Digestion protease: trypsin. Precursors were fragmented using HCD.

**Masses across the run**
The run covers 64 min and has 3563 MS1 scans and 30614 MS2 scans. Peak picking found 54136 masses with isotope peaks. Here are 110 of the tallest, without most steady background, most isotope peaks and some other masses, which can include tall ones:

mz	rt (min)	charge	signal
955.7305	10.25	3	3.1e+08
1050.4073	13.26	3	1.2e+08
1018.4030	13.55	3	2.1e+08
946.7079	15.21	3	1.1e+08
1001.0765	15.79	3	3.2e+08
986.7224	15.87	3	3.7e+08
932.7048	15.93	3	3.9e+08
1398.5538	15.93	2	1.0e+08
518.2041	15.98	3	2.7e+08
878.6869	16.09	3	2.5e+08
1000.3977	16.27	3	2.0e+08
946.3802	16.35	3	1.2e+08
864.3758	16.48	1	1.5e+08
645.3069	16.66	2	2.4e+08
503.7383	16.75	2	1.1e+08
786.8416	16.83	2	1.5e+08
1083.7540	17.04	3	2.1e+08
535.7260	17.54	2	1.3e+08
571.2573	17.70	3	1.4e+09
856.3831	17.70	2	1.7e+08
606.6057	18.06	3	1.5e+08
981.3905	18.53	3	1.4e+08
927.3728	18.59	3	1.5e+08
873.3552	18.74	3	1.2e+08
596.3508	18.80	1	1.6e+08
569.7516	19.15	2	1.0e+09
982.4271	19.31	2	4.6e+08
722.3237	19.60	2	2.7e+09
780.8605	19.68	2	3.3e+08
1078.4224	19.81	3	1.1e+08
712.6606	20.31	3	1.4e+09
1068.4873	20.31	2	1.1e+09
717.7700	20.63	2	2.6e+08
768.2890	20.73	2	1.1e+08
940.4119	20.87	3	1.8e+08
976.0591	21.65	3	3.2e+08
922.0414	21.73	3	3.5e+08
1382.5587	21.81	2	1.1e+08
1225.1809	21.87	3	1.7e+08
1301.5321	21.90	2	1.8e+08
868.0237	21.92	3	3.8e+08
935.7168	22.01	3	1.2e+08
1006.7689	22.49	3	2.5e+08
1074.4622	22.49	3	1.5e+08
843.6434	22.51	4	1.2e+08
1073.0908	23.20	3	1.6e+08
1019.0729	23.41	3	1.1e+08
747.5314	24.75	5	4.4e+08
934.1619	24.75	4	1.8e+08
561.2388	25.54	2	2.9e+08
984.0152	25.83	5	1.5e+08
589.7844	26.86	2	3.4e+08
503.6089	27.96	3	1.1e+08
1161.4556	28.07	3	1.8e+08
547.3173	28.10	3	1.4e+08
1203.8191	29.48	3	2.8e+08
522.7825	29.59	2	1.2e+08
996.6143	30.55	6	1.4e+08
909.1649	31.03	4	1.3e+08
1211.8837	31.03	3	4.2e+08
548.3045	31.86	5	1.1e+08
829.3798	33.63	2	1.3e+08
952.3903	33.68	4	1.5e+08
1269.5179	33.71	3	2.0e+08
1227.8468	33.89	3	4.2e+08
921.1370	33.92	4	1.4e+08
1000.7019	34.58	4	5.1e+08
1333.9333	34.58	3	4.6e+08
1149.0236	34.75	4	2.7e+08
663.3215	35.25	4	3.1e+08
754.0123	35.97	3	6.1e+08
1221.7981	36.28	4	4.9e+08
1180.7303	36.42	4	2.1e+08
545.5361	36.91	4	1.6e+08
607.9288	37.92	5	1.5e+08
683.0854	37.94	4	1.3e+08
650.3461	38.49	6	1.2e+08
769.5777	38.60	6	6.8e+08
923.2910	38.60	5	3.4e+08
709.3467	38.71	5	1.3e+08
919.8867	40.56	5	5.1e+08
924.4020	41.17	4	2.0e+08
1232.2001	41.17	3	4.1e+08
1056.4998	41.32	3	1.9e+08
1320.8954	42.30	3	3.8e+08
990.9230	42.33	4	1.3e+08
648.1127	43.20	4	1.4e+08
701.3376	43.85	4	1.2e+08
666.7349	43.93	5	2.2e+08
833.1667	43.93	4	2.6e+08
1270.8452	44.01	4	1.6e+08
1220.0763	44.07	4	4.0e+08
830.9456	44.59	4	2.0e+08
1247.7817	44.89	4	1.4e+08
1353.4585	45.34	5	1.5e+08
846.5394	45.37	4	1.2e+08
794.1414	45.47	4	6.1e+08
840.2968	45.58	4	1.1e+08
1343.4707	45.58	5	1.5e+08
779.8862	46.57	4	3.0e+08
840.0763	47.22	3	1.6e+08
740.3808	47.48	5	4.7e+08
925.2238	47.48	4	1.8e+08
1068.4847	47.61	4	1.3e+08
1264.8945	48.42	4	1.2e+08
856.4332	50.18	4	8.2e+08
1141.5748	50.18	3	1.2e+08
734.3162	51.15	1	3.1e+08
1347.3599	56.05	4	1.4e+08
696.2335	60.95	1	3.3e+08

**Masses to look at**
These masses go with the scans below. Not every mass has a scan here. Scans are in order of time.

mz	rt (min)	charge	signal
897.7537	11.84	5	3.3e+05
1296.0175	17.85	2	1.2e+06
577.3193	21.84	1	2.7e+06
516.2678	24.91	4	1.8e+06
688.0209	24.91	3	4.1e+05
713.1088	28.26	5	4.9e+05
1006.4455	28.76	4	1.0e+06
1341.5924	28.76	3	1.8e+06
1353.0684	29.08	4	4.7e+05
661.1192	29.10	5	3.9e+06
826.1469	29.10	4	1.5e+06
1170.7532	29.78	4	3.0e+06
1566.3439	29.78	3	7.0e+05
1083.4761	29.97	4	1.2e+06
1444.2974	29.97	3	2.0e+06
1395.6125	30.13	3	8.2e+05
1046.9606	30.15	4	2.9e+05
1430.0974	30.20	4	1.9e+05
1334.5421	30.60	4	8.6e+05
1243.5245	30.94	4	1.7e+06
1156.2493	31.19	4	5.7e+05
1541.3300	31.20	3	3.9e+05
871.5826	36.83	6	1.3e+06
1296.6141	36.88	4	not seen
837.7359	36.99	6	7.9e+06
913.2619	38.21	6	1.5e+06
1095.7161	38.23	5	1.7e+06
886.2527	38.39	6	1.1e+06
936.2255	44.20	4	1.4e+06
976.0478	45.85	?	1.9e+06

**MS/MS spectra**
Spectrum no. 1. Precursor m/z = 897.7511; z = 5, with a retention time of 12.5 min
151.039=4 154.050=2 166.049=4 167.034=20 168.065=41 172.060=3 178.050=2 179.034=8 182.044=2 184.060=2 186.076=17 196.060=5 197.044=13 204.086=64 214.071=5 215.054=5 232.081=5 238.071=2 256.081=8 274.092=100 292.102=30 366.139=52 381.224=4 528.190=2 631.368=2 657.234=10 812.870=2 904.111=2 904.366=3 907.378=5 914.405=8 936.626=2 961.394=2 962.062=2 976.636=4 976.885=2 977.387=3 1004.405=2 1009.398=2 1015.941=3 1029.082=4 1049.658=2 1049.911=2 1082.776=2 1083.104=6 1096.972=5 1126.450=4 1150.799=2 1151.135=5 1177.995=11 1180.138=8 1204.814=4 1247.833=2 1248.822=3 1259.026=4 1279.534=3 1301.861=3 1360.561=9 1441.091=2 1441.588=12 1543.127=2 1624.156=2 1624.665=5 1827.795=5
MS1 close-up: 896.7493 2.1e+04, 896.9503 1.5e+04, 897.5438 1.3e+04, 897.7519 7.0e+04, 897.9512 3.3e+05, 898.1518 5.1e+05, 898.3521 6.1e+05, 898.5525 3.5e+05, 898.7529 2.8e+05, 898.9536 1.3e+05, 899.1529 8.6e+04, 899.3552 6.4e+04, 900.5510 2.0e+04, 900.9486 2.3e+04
Peak labels: no ion series assigned
Likeliest peptide: not identified

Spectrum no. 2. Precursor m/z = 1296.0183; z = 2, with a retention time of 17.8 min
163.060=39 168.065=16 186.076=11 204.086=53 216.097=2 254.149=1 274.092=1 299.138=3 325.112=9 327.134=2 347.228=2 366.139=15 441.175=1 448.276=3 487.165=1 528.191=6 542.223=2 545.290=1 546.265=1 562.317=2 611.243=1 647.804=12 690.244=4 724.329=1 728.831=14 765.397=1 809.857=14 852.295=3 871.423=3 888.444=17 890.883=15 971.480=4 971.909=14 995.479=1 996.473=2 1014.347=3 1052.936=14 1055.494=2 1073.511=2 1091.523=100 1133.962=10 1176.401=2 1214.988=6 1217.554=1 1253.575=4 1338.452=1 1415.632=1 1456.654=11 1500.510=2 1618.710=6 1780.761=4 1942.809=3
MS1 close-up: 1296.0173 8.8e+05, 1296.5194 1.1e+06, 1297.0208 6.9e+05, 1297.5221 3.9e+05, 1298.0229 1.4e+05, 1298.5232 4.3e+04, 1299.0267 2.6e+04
Peak labels: no ion series assigned
Likeliest peptide: none found

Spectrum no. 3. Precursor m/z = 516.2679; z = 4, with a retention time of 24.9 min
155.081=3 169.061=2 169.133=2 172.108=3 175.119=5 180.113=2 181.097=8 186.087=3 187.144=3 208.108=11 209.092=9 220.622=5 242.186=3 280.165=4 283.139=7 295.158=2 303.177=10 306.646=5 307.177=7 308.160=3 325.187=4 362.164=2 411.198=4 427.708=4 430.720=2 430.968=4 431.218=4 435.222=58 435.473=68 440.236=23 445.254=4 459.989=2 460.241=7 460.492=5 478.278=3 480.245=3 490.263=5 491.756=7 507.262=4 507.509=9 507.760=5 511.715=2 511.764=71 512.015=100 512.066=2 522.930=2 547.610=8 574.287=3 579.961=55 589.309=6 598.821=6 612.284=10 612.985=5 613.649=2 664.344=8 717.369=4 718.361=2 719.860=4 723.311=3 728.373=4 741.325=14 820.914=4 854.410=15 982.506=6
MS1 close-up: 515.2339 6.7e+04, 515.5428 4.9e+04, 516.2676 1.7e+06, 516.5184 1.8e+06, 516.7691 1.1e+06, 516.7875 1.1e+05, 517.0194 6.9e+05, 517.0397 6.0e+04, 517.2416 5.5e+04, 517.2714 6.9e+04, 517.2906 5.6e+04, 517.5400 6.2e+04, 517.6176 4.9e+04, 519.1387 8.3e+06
Peak labels: 155.081 internal PG; 175.119 y1; 186.087 internal GQ; 208.108 b2-H2O; 209.092 b2-NH3; 220.622 y4++; 242.186 internal LK; 283.139 internal PGQ; 303.177 y3; 306.646 y6++; 307.177 b3-H2O; 308.160 b3-NH3; 325.187 b3; 362.164 y7-H2O++; 411.198 internal PGQQ; 427.708 y8++; 435.222 y16++++; 435.473 y16++++ iso1; 440.236 y4; 459.989 y17++++; 491.756 y9++; 511.764 p-H2O++++; 512.015 p-NH3++++; 547.610 y15+++; 579.961 y16+++; 589.309 b6-H2O; 598.821 y11++; 612.284 y6; 612.985 y17+++; 664.344 y12++; 717.369 b7-H2O; 719.860 y13-NH3++; 723.311 y7-H2O; 728.373 y13++; 741.325 y7; 820.914 y15++; 854.410 y8; 982.506 y9
Likeliest peptide: QPVPGQQMTLKIEGDHGAR (0.99)

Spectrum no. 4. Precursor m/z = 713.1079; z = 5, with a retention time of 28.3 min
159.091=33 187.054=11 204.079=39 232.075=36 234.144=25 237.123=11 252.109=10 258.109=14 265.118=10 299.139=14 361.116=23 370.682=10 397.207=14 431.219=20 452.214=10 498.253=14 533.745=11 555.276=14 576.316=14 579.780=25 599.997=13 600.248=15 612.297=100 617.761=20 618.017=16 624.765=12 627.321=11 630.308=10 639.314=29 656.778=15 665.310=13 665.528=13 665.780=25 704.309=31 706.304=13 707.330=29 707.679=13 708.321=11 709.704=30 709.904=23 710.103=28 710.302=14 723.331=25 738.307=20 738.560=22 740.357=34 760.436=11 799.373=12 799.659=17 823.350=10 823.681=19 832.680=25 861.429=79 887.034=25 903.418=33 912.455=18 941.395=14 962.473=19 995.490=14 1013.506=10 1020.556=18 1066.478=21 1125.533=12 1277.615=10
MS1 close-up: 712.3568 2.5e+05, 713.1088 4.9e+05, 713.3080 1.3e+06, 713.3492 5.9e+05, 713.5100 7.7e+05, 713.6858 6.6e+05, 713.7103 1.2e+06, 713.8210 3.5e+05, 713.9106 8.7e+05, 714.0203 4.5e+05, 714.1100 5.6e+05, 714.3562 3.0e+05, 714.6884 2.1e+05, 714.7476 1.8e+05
Peak labels: 159.091 imm(W); 204.079 a2; 232.075 b2; 234.144 y2; 237.123 internal TY-CO; 258.109 internal EQ; 265.118 internal TY; 361.116 b3; 370.682 y7++; 397.207 y3; 452.214 y8++; 498.253 y4; 533.745 y9++; 555.276 y5; 612.297 y6; 709.704 p-NH3^5; 709.904 p-NH3^5 iso1; 710.103 p-NH3^5 iso2; 710.302 p-NH3^5 iso3; 723.331 y7-NH3; 740.357 y7; 799.659 b21+++; 832.680 b22+++; 887.034 b23+++; 903.418 y8; 941.395 b24+++; 1066.478 y9
Likeliest peptide: C(+57.02)AEQDGSGWWMNKC(+57.02)HAGHLNGVYYQGGTYSK (0.90)

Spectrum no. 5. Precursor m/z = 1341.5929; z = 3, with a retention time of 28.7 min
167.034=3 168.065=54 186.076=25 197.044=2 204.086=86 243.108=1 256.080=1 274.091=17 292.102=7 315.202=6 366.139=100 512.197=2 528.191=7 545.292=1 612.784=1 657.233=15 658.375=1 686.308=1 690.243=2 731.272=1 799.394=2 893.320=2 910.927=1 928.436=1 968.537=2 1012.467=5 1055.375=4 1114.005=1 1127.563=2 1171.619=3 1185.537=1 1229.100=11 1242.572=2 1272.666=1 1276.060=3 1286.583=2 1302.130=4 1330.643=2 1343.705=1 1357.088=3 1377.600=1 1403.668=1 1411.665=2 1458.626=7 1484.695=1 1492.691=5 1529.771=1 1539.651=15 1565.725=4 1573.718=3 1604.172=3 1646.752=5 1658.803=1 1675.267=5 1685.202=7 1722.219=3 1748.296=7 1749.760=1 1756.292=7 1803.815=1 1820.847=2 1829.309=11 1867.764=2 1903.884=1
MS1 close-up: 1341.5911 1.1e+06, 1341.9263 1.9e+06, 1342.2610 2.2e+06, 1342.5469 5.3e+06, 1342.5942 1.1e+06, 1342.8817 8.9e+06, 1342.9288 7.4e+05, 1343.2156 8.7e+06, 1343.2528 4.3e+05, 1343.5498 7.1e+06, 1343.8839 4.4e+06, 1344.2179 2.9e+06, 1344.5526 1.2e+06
Peak labels: 168.065 ox HexNAc-2H2O; 186.076 ox HexNAc-H2O; 204.086 ox HexNAc; 243.108 internal NQ; 315.202 y3; 366.139 ox HexHexNAc; 512.197 ox HexHexNAcFuc; 528.191 ox Hex2HexNAc; 545.292 y5; 658.375 y6; 686.308 b7; 799.394 b8; 928.436 b9; 968.537 y9; 1127.563 Y0++; 1185.537 b12; 1229.100 Y1++; 1286.583 b13; 1302.130 Y1+Fuc++; 1330.643 Y2++; 1403.668 Y2+Fuc++; 1411.665 Y3++; 1492.691 Y4++; 1573.718 Y5++
Likeliest peptide: ADGTVNQIEGEATPVNLTEPAK carrying about 1769 Da of N-glycan of unsettled composition (0.90)

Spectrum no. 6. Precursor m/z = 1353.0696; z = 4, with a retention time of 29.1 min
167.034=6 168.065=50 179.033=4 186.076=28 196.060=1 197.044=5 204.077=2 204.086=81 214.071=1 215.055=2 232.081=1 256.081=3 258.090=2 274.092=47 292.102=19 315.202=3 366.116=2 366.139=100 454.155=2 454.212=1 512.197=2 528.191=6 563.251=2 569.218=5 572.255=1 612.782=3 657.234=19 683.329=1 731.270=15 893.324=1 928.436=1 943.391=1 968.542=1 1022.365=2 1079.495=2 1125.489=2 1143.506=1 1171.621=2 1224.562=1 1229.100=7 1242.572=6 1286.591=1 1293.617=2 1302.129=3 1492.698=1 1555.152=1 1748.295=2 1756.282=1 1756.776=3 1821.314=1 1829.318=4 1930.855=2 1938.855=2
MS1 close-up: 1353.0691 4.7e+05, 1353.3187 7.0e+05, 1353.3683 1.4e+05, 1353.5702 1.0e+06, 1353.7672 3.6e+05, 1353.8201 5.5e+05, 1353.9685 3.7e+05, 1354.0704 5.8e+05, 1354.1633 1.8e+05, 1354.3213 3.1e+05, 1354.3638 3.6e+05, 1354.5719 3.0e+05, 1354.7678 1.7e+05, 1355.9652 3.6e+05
Peak labels: no ion series assigned
Likeliest peptide: no confident match

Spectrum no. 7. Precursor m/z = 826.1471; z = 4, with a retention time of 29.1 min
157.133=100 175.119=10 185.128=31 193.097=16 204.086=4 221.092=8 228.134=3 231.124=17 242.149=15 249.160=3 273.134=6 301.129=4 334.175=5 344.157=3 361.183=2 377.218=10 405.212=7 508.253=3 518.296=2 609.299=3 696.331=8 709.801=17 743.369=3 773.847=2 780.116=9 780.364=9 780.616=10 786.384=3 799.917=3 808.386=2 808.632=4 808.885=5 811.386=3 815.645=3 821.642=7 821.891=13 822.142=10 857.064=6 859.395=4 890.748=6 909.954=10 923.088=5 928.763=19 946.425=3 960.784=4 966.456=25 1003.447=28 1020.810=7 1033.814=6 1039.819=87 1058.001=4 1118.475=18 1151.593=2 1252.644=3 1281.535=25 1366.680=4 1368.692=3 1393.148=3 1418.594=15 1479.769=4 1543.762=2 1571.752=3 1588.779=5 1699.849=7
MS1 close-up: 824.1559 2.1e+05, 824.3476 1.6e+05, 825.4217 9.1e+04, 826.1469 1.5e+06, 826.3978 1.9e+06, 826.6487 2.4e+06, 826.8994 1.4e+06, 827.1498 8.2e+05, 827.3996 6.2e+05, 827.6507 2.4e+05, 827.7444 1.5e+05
Peak labels: 157.133 a2; 175.119 y1; 185.128 b2; 193.097 internal GY-CO; 221.092 internal GY; 228.134 internal LN; 242.149 b3; 273.134 internal HY-CO; 301.129 internal HY; 334.175 internal IGY; 344.157 y3-NH3; 361.183 y3; 377.218 a4; 405.212 b4; 508.253 y4; 518.296 b5; 609.299 y5; 696.331 y6; 709.801 y12++; 773.847 y13++; 780.116 y26++++; 780.364 y26++++ iso1; 780.616 y26++++ iso2; 808.386 y27++++; 808.632 y27++++ iso1; 808.885 y27++++ iso2; 821.642 p-H2O++++; 821.891 p-NH3++++; 822.142 p-NH3++++ iso1; 857.064 y21+++; 859.395 y7; 890.748 y22+++; 928.763 y23+++; 946.425 y8; 966.456 y24+++; 1003.447 y9; 1020.810 y25+++; 1039.819 y26+++; 1118.475 y10; 1281.535 y11; 1418.594 y12
Likeliest peptide: AIGYLNTGYQRQLNYKHYDGSYSTFGER (0.99)

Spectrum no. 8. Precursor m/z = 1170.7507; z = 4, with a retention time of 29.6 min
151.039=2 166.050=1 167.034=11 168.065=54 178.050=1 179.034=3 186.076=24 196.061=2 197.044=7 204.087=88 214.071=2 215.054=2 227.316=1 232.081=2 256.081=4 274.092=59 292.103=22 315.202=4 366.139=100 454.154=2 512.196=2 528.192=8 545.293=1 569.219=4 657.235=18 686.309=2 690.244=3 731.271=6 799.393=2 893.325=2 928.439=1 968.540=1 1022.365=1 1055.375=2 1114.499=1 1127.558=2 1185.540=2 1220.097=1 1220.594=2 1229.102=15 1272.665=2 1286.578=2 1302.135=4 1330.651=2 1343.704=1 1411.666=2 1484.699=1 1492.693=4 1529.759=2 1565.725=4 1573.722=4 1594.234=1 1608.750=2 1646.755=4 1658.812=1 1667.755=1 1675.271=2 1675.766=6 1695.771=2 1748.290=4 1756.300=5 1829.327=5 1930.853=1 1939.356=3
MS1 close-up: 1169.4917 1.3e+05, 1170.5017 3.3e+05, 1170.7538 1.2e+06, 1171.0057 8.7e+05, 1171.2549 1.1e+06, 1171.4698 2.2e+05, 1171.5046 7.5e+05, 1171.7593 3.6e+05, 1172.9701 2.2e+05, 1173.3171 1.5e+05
Peak labels: 168.065 ox HexNAc-2H2O; 186.076 ox HexNAc-H2O; 204.087 ox HexNAc; 274.092 ox NeuAc-H2O; 292.103 ox NeuAc; 315.202 y3; 366.139 ox HexHexNAc; 512.196 ox HexHexNAcFuc; 528.192 ox Hex2HexNAc; 545.293 y5; 657.235 ox HexHexNAcNeuAc; 686.309 b7; 799.393 b8; 928.439 b9; 968.540 y9; 1114.499 b11; 1127.558 Y0++; 1185.540 b12; 1229.102 Y1++; 1286.578 b13; 1302.135 Y1+Fuc++; 1330.651 Y2++; 1411.666 Y3++; 1492.693 Y4++; 1573.722 Y5++
Likeliest peptide: ADGTVNQIEGEATPVN(+2424.87)LTEPAK with an M+1 precursor (0.90)

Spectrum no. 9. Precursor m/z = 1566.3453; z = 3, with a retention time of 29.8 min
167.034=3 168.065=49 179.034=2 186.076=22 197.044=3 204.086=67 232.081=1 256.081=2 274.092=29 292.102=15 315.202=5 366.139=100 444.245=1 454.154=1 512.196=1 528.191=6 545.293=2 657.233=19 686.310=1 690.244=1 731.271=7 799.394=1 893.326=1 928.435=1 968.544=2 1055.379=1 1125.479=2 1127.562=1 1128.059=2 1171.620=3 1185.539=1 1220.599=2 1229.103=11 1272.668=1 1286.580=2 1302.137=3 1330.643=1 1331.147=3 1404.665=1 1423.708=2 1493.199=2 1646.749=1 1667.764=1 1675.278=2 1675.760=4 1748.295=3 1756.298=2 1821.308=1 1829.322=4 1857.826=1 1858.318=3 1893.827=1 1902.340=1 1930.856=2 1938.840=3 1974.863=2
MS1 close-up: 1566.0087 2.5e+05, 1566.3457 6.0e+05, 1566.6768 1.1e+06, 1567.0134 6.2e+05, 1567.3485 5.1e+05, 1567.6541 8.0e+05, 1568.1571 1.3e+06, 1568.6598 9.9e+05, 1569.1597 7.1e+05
Peak labels: 168.065 ox HexNAc-2H2O; 186.076 ox HexNAc-H2O; 204.086 ox HexNAc; 315.202 y3; 366.139 ox HexHexNAc; 444.245 y4; 512.196 ox HexHexNAcFuc; 528.191 ox Hex2HexNAc; 545.293 y5; 686.310 b7; 799.394 b8; 928.435 b9; 968.544 y9; 1127.562 Y0++; 1128.059 Y0++ iso1; 1185.539 b12; 1229.103 Y1++; 1286.580 b13; 1302.137 Y1+Fuc++; 1330.643 Y2++; 1331.147 Y2++ iso1
Likeliest peptide: ADGTVNQIEGEATPVNLTEPAK, glycosylated (about 2442 Da of glycan, composition uncertain), taking the precursor as the M+1 isotope peak (0.90)

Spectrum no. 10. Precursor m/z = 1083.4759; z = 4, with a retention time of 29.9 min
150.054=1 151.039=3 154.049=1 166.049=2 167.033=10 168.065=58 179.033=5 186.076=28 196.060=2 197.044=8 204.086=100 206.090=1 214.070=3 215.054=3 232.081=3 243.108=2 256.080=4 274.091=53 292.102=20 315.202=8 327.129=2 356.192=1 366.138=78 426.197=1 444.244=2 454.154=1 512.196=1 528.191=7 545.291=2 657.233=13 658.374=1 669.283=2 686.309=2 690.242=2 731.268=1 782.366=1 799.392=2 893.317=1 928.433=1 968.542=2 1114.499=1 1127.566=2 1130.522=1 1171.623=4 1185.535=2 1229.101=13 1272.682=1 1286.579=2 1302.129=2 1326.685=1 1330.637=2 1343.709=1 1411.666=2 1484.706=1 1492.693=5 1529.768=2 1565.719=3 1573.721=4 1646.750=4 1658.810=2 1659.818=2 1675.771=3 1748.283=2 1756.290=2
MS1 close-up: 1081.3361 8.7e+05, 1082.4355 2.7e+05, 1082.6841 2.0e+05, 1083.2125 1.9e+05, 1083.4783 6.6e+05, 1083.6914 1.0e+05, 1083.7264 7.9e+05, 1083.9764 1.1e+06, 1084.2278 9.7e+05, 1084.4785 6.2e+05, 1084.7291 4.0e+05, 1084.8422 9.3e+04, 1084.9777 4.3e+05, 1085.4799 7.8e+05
Peak labels: 168.065 ox HexNAc-2H2O; 186.076 ox HexNAc-H2O; 204.086 ox HexNAc; 243.108 internal NQ; 315.202 y3; 327.129 b4-H2O; 356.192 internal NQI; 366.138 ox HexHexNAc; 426.197 b5-H2O; 444.244 y4; 512.196 ox HexHexNAcFuc; 528.191 ox Hex2HexNAc; 545.291 y5; 658.374 y6; 669.283 b7-NH3; 686.309 b7; 782.366 b8-NH3; 799.392 b8; 928.433 b9; 968.542 y9; 1114.499 b11; 1127.566 Y0++; 1185.535 b12; 1229.101 Y1++; 1286.579 b13; 1302.129 Y1+Fuc++; 1326.685 y13; 1330.637 Y2++; 1411.666 Y3++; 1492.693 Y4++; 1573.721 Y5++
Likeliest peptide: ADGTVNQIEGEATPVNLTEPAK with an N-glycan of about 2077 Da, composition not settled (0.90)

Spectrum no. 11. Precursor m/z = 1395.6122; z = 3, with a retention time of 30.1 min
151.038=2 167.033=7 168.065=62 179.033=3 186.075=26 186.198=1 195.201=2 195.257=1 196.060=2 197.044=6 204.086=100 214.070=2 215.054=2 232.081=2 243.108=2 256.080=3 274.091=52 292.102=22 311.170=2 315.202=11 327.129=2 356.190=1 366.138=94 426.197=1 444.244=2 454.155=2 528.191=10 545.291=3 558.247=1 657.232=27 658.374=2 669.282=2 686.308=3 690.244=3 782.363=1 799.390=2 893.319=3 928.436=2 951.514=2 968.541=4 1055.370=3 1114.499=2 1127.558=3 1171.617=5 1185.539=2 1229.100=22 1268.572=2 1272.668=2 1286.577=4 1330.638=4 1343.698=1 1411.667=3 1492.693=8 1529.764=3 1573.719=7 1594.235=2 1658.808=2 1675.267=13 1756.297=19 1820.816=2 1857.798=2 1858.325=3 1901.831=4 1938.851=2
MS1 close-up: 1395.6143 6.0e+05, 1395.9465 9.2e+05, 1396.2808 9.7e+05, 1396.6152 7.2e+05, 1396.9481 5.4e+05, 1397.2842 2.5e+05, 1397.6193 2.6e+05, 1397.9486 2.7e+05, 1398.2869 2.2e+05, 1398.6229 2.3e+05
Peak labels: 168.065 ox HexNAc-2H2O; 186.075 ox HexNAc-H2O; 204.086 ox HexNAc; 243.108 internal NQ; 311.170 internal PVN; 315.202 y3; 327.129 b4-H2O; 356.190 internal NQI; 366.138 ox HexHexNAc; 426.197 b5-H2O; 444.244 y4; 528.191 ox Hex2HexNAc; 545.291 y5; 558.247 b6; 658.374 y6; 669.282 b7-NH3; 686.308 b7; 782.363 b8-NH3; 799.390 b8; 928.436 b9; 951.514 y9-NH3; 968.541 y9; 1114.499 b11; 1127.558 Y0++; 1185.539 b12; 1229.100 Y1++; 1268.572 b13-H2O; 1286.577 b13; 1330.638 Y2++; 1411.667 Y3++; 1492.693 Y4++; 1573.719 Y5++
Likeliest peptide: ADGTVNQIEGEATPVNLTEPAK with an N-glycan of about 1931 Da, composition not settled (0.90)

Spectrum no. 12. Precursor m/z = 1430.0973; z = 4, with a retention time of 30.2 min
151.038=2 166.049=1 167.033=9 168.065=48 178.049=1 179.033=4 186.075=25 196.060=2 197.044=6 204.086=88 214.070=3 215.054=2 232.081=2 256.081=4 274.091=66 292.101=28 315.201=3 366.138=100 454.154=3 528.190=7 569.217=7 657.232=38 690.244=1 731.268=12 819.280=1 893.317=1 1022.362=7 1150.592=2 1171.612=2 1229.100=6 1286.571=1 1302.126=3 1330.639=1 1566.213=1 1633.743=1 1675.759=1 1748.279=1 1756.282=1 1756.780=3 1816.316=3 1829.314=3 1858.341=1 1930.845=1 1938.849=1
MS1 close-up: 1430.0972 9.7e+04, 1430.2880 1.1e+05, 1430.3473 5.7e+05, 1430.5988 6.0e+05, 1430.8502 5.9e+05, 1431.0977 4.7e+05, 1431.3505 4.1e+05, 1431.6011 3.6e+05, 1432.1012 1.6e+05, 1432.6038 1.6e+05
Peak labels: no ion series assigned
Likeliest peptide: no confident match

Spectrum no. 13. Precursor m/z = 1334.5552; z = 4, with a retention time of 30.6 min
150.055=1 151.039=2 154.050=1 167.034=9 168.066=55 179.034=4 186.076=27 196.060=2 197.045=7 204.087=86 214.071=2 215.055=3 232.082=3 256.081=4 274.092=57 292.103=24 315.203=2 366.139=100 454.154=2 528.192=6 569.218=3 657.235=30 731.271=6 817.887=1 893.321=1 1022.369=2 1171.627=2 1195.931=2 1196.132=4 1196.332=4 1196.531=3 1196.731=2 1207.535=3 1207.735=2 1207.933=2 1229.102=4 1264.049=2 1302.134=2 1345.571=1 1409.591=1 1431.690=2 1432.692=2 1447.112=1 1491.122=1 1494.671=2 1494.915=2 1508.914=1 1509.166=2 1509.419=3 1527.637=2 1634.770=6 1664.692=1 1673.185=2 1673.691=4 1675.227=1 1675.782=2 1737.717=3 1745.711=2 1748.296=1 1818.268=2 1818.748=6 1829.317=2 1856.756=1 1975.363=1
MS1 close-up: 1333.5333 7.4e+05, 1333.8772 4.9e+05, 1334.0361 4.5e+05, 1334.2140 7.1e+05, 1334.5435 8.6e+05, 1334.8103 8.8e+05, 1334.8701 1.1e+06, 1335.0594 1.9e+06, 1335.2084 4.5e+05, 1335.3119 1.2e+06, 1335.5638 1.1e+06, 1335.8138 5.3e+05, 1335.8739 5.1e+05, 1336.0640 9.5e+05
Peak labels: no ion series assigned
Likeliest peptide: none found

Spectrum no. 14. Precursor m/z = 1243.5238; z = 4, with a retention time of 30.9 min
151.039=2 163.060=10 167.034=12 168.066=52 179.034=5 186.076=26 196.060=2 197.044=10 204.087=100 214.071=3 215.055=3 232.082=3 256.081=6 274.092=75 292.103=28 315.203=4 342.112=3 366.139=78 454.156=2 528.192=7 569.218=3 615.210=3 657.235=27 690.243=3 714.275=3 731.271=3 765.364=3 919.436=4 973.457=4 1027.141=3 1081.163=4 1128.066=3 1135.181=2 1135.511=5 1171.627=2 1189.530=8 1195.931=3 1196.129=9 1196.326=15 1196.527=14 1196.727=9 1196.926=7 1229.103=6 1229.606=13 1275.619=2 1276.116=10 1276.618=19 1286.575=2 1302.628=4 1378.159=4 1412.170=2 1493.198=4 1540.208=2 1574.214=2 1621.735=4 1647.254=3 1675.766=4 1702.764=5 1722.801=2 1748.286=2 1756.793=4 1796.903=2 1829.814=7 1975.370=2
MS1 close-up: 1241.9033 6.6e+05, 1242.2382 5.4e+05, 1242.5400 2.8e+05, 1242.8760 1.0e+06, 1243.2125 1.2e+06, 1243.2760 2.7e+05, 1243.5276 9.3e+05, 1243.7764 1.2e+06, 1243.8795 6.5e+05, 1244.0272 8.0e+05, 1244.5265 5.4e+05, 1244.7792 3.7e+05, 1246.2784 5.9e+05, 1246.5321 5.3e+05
Peak labels: no ion series assigned
Likeliest peptide: unassigned

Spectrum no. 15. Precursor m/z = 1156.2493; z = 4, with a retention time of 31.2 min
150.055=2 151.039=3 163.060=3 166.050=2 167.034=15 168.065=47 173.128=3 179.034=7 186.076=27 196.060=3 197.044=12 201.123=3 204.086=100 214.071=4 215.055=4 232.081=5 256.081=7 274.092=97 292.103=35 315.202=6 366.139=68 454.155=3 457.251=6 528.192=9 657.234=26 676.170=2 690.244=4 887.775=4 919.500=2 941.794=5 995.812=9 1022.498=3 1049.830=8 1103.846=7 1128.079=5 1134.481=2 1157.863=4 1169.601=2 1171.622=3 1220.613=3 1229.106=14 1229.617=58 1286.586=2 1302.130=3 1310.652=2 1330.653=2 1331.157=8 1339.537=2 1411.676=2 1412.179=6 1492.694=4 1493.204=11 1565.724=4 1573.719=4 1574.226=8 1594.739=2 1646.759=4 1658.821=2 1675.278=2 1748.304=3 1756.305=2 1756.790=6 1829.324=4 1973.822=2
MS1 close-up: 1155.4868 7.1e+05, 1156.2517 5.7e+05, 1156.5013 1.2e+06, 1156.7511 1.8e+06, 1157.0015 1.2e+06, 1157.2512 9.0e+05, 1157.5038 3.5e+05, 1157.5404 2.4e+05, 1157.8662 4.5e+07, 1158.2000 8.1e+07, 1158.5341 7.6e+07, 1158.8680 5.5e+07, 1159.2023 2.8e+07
Peak labels: no ion series assigned
Likeliest peptide: unassigned

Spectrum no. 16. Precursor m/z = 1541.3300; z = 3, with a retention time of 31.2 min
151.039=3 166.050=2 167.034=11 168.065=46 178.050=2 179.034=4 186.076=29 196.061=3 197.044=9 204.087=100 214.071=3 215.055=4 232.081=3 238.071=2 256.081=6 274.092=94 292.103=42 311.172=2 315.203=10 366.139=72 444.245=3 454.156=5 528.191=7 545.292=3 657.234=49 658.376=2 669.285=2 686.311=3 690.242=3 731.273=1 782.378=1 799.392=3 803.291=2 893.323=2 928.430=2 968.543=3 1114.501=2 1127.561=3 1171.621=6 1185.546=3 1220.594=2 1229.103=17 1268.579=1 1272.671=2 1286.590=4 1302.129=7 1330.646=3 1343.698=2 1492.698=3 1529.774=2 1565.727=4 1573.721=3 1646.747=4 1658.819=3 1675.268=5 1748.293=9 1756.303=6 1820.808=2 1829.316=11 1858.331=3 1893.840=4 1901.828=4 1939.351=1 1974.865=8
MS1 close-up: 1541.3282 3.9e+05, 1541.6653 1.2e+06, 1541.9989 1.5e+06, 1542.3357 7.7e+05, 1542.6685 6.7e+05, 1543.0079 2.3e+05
Peak labels: 168.065 ox HexNAc-2H2O; 186.076 ox HexNAc-H2O; 204.087 ox HexNAc; 274.092 ox NeuAc-H2O; 292.103 ox NeuAc; 311.172 internal PVN; 315.203 y3; 366.139 ox HexHexNAc; 444.245 y4; 528.191 ox Hex2HexNAc; 545.292 y5; 657.234 ox HexHexNAcNeuAc; 658.376 y6; 669.285 b7-NH3; 686.311 b7; 799.392 b8; 928.430 b9; 968.543 y9; 1114.501 b11; 1127.561 Y0++; 1185.546 b12; 1229.103 Y1++; 1268.579 b13-H2O; 1286.590 b13; 1302.129 Y1+Fuc++; 1330.646 Y2++; 1492.698 Y4++; 1573.721 Y5++
Likeliest peptide: ADGTVNQIEGEATPVNLTEPAK plus an N-glycan near 2368 Da; its composition is open (0.90)

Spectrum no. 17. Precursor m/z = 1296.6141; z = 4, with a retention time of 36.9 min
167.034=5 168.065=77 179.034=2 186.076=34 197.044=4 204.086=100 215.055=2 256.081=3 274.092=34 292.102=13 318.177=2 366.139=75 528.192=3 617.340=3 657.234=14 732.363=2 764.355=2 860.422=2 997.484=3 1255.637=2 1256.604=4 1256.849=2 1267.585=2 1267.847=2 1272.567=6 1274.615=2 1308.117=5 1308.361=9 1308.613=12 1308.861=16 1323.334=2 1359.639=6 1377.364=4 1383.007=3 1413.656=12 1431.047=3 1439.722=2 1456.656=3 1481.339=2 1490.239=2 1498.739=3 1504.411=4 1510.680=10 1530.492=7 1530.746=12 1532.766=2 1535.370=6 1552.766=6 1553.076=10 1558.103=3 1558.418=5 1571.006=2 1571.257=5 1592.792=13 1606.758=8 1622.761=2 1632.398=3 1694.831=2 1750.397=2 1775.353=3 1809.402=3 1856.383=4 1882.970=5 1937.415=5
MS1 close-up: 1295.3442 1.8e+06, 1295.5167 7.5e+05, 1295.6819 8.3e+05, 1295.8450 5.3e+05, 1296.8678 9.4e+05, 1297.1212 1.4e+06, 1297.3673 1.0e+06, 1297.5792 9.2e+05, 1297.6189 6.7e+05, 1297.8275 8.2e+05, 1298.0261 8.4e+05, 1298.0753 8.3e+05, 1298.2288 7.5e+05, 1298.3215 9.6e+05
Peak labels: no ion series assigned
Likeliest peptide: unassigned

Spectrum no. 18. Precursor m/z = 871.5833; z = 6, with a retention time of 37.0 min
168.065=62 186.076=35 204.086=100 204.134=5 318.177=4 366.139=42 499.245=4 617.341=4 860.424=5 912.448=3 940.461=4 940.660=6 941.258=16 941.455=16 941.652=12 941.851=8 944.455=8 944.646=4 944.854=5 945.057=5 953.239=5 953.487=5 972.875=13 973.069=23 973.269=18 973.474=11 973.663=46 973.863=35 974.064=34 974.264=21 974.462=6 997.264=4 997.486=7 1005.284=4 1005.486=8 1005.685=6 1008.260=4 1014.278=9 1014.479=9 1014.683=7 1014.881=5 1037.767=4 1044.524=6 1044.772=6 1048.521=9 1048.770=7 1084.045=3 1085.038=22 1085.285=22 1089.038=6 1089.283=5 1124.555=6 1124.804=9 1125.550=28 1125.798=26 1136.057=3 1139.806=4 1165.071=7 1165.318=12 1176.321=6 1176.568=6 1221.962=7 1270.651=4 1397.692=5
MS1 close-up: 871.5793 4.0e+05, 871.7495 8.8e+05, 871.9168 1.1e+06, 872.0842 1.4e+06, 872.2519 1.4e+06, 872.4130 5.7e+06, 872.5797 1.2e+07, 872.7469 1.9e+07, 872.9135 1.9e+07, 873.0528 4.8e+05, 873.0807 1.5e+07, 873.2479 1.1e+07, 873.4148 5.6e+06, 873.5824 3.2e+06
Peak labels: no ion series assigned
Likeliest peptide: unidentified

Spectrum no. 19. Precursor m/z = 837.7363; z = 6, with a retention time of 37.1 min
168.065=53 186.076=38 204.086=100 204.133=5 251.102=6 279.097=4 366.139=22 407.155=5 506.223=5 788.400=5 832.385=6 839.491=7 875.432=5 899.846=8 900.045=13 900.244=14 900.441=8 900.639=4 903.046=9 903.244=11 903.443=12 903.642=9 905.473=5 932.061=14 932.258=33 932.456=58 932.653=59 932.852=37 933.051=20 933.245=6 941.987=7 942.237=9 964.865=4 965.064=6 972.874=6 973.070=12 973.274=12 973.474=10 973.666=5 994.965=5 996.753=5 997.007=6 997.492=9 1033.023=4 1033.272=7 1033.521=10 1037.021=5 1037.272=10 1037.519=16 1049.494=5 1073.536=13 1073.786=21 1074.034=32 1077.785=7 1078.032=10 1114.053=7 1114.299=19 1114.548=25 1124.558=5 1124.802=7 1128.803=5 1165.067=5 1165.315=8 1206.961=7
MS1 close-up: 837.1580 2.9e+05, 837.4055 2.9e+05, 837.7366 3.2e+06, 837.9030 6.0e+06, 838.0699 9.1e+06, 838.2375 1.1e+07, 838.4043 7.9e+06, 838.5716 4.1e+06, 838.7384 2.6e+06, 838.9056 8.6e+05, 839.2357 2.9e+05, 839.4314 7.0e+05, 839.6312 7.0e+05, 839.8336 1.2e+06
Peak labels: no ion series assigned
Likeliest peptide: unassigned

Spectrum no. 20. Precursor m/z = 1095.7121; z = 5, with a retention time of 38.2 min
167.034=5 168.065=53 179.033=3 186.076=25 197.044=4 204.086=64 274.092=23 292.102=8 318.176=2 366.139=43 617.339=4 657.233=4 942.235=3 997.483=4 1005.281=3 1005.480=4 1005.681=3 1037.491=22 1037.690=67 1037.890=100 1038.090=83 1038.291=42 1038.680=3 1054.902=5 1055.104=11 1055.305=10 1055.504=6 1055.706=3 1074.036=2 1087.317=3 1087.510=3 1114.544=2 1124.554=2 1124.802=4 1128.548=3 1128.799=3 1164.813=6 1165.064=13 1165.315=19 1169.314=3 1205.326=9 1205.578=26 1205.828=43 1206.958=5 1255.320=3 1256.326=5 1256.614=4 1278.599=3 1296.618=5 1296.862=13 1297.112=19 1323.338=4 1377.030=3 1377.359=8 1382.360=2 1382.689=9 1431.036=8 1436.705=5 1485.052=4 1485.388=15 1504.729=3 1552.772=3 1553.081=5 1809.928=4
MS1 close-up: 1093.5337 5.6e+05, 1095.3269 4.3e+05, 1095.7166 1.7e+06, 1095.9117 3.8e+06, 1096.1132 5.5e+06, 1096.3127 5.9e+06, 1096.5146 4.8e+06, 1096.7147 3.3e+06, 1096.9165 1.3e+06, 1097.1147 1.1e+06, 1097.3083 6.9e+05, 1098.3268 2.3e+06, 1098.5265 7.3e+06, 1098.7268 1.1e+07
Peak labels: no ion series assigned
Likeliest peptide: unknown

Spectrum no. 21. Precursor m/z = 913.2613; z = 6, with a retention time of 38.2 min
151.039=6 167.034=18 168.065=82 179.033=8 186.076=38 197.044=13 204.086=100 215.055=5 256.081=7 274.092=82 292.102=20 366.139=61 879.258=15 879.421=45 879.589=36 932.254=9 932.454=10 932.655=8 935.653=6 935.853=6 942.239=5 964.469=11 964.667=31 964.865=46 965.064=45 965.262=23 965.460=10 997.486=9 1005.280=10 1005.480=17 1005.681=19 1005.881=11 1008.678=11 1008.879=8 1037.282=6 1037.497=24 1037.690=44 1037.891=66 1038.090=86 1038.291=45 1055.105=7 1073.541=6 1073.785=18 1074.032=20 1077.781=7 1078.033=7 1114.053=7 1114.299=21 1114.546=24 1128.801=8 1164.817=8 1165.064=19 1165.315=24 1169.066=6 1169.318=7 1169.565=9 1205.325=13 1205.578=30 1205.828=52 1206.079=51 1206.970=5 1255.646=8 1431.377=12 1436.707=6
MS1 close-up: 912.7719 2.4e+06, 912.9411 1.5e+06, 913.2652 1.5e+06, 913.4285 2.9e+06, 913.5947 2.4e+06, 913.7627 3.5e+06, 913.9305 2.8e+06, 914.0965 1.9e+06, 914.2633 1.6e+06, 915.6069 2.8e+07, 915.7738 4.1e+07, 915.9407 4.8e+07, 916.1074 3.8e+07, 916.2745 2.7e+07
Peak labels: no ion series assigned
Likeliest peptide: not identified

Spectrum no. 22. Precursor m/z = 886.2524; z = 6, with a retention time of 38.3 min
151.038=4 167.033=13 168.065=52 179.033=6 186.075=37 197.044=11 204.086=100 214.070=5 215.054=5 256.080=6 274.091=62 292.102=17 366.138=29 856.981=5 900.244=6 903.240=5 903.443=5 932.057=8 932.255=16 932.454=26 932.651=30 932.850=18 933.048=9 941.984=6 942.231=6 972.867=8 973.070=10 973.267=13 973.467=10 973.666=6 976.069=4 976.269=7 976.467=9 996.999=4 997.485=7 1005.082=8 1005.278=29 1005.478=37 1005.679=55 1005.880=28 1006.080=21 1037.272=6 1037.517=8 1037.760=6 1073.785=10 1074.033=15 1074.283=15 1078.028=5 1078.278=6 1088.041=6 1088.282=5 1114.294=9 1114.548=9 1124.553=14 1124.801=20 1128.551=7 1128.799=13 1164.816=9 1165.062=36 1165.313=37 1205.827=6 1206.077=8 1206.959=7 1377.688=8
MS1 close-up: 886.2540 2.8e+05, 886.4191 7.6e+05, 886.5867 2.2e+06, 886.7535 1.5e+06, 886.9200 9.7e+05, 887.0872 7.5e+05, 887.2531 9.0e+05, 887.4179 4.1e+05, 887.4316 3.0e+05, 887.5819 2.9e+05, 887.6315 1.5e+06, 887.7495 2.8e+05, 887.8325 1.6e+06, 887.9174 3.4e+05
Peak labels: no ion series assigned
Likeliest peptide: no reliable match

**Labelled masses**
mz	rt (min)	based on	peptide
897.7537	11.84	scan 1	no label
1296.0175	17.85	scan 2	no label
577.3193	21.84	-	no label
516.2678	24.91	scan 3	QPVPGQQMTLKIEGDHGAR
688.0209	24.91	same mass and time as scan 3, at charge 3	QPVPGQQMTLKIEGDHGAR
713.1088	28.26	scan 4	C(+57.02)AEQDGSGWWMNKC(+57.02)HAGHLNGVYYQGGTYSK
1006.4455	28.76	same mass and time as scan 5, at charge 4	ADGTVNQIEGEATPVNLTEPAK plus an N-glycan near 1769 Da; its composition is open
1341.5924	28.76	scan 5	ADGTVNQIEGEATPVNLTEPAK carrying about 1769 Da of N-glycan of unsettled composition
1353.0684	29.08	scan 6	no label
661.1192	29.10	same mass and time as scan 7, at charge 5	AIGYLNTGYQRQLNYKHYDGSYSTFGER
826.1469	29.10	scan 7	AIGYLNTGYQRQLNYKHYDGSYSTFGER
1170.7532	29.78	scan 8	ADGTVNQIEGEATPVN(+2424.87)LTEPAK with an M+1 precursor
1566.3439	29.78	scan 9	ADGTVNQIEGEATPVNLTEPAK plus an N-glycan near 2442 Da; its composition is open, taking the precursor as the M+1 isotope peak
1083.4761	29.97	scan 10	ADGTVNQIEGEATPVNLTEPAK carrying about 2077 Da of N-glycan of unsettled composition
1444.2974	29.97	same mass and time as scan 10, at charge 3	ADGTVNQIEGEATPVNLTEPAK carrying about 2077 Da of N-glycan of unsettled composition
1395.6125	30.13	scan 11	ADGTVNQIEGEATPVNLTEPAK with an N-glycan of about 1931 Da, composition not settled
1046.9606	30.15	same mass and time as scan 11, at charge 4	ADGTVNQIEGEATPVNLTEPAK, glycosylated (about 1931 Da of glycan, composition uncertain)
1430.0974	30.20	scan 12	no label
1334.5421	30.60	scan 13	no label
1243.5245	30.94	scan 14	no label
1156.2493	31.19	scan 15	no label
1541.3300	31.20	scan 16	ADGTVNQIEGEATPVNLTEPAK carrying about 2368 Da of N-glycan of unsettled composition
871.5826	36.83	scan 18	no label
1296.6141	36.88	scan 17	no label
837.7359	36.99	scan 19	no label
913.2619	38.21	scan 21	no label
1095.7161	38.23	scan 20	no label
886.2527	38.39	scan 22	no label
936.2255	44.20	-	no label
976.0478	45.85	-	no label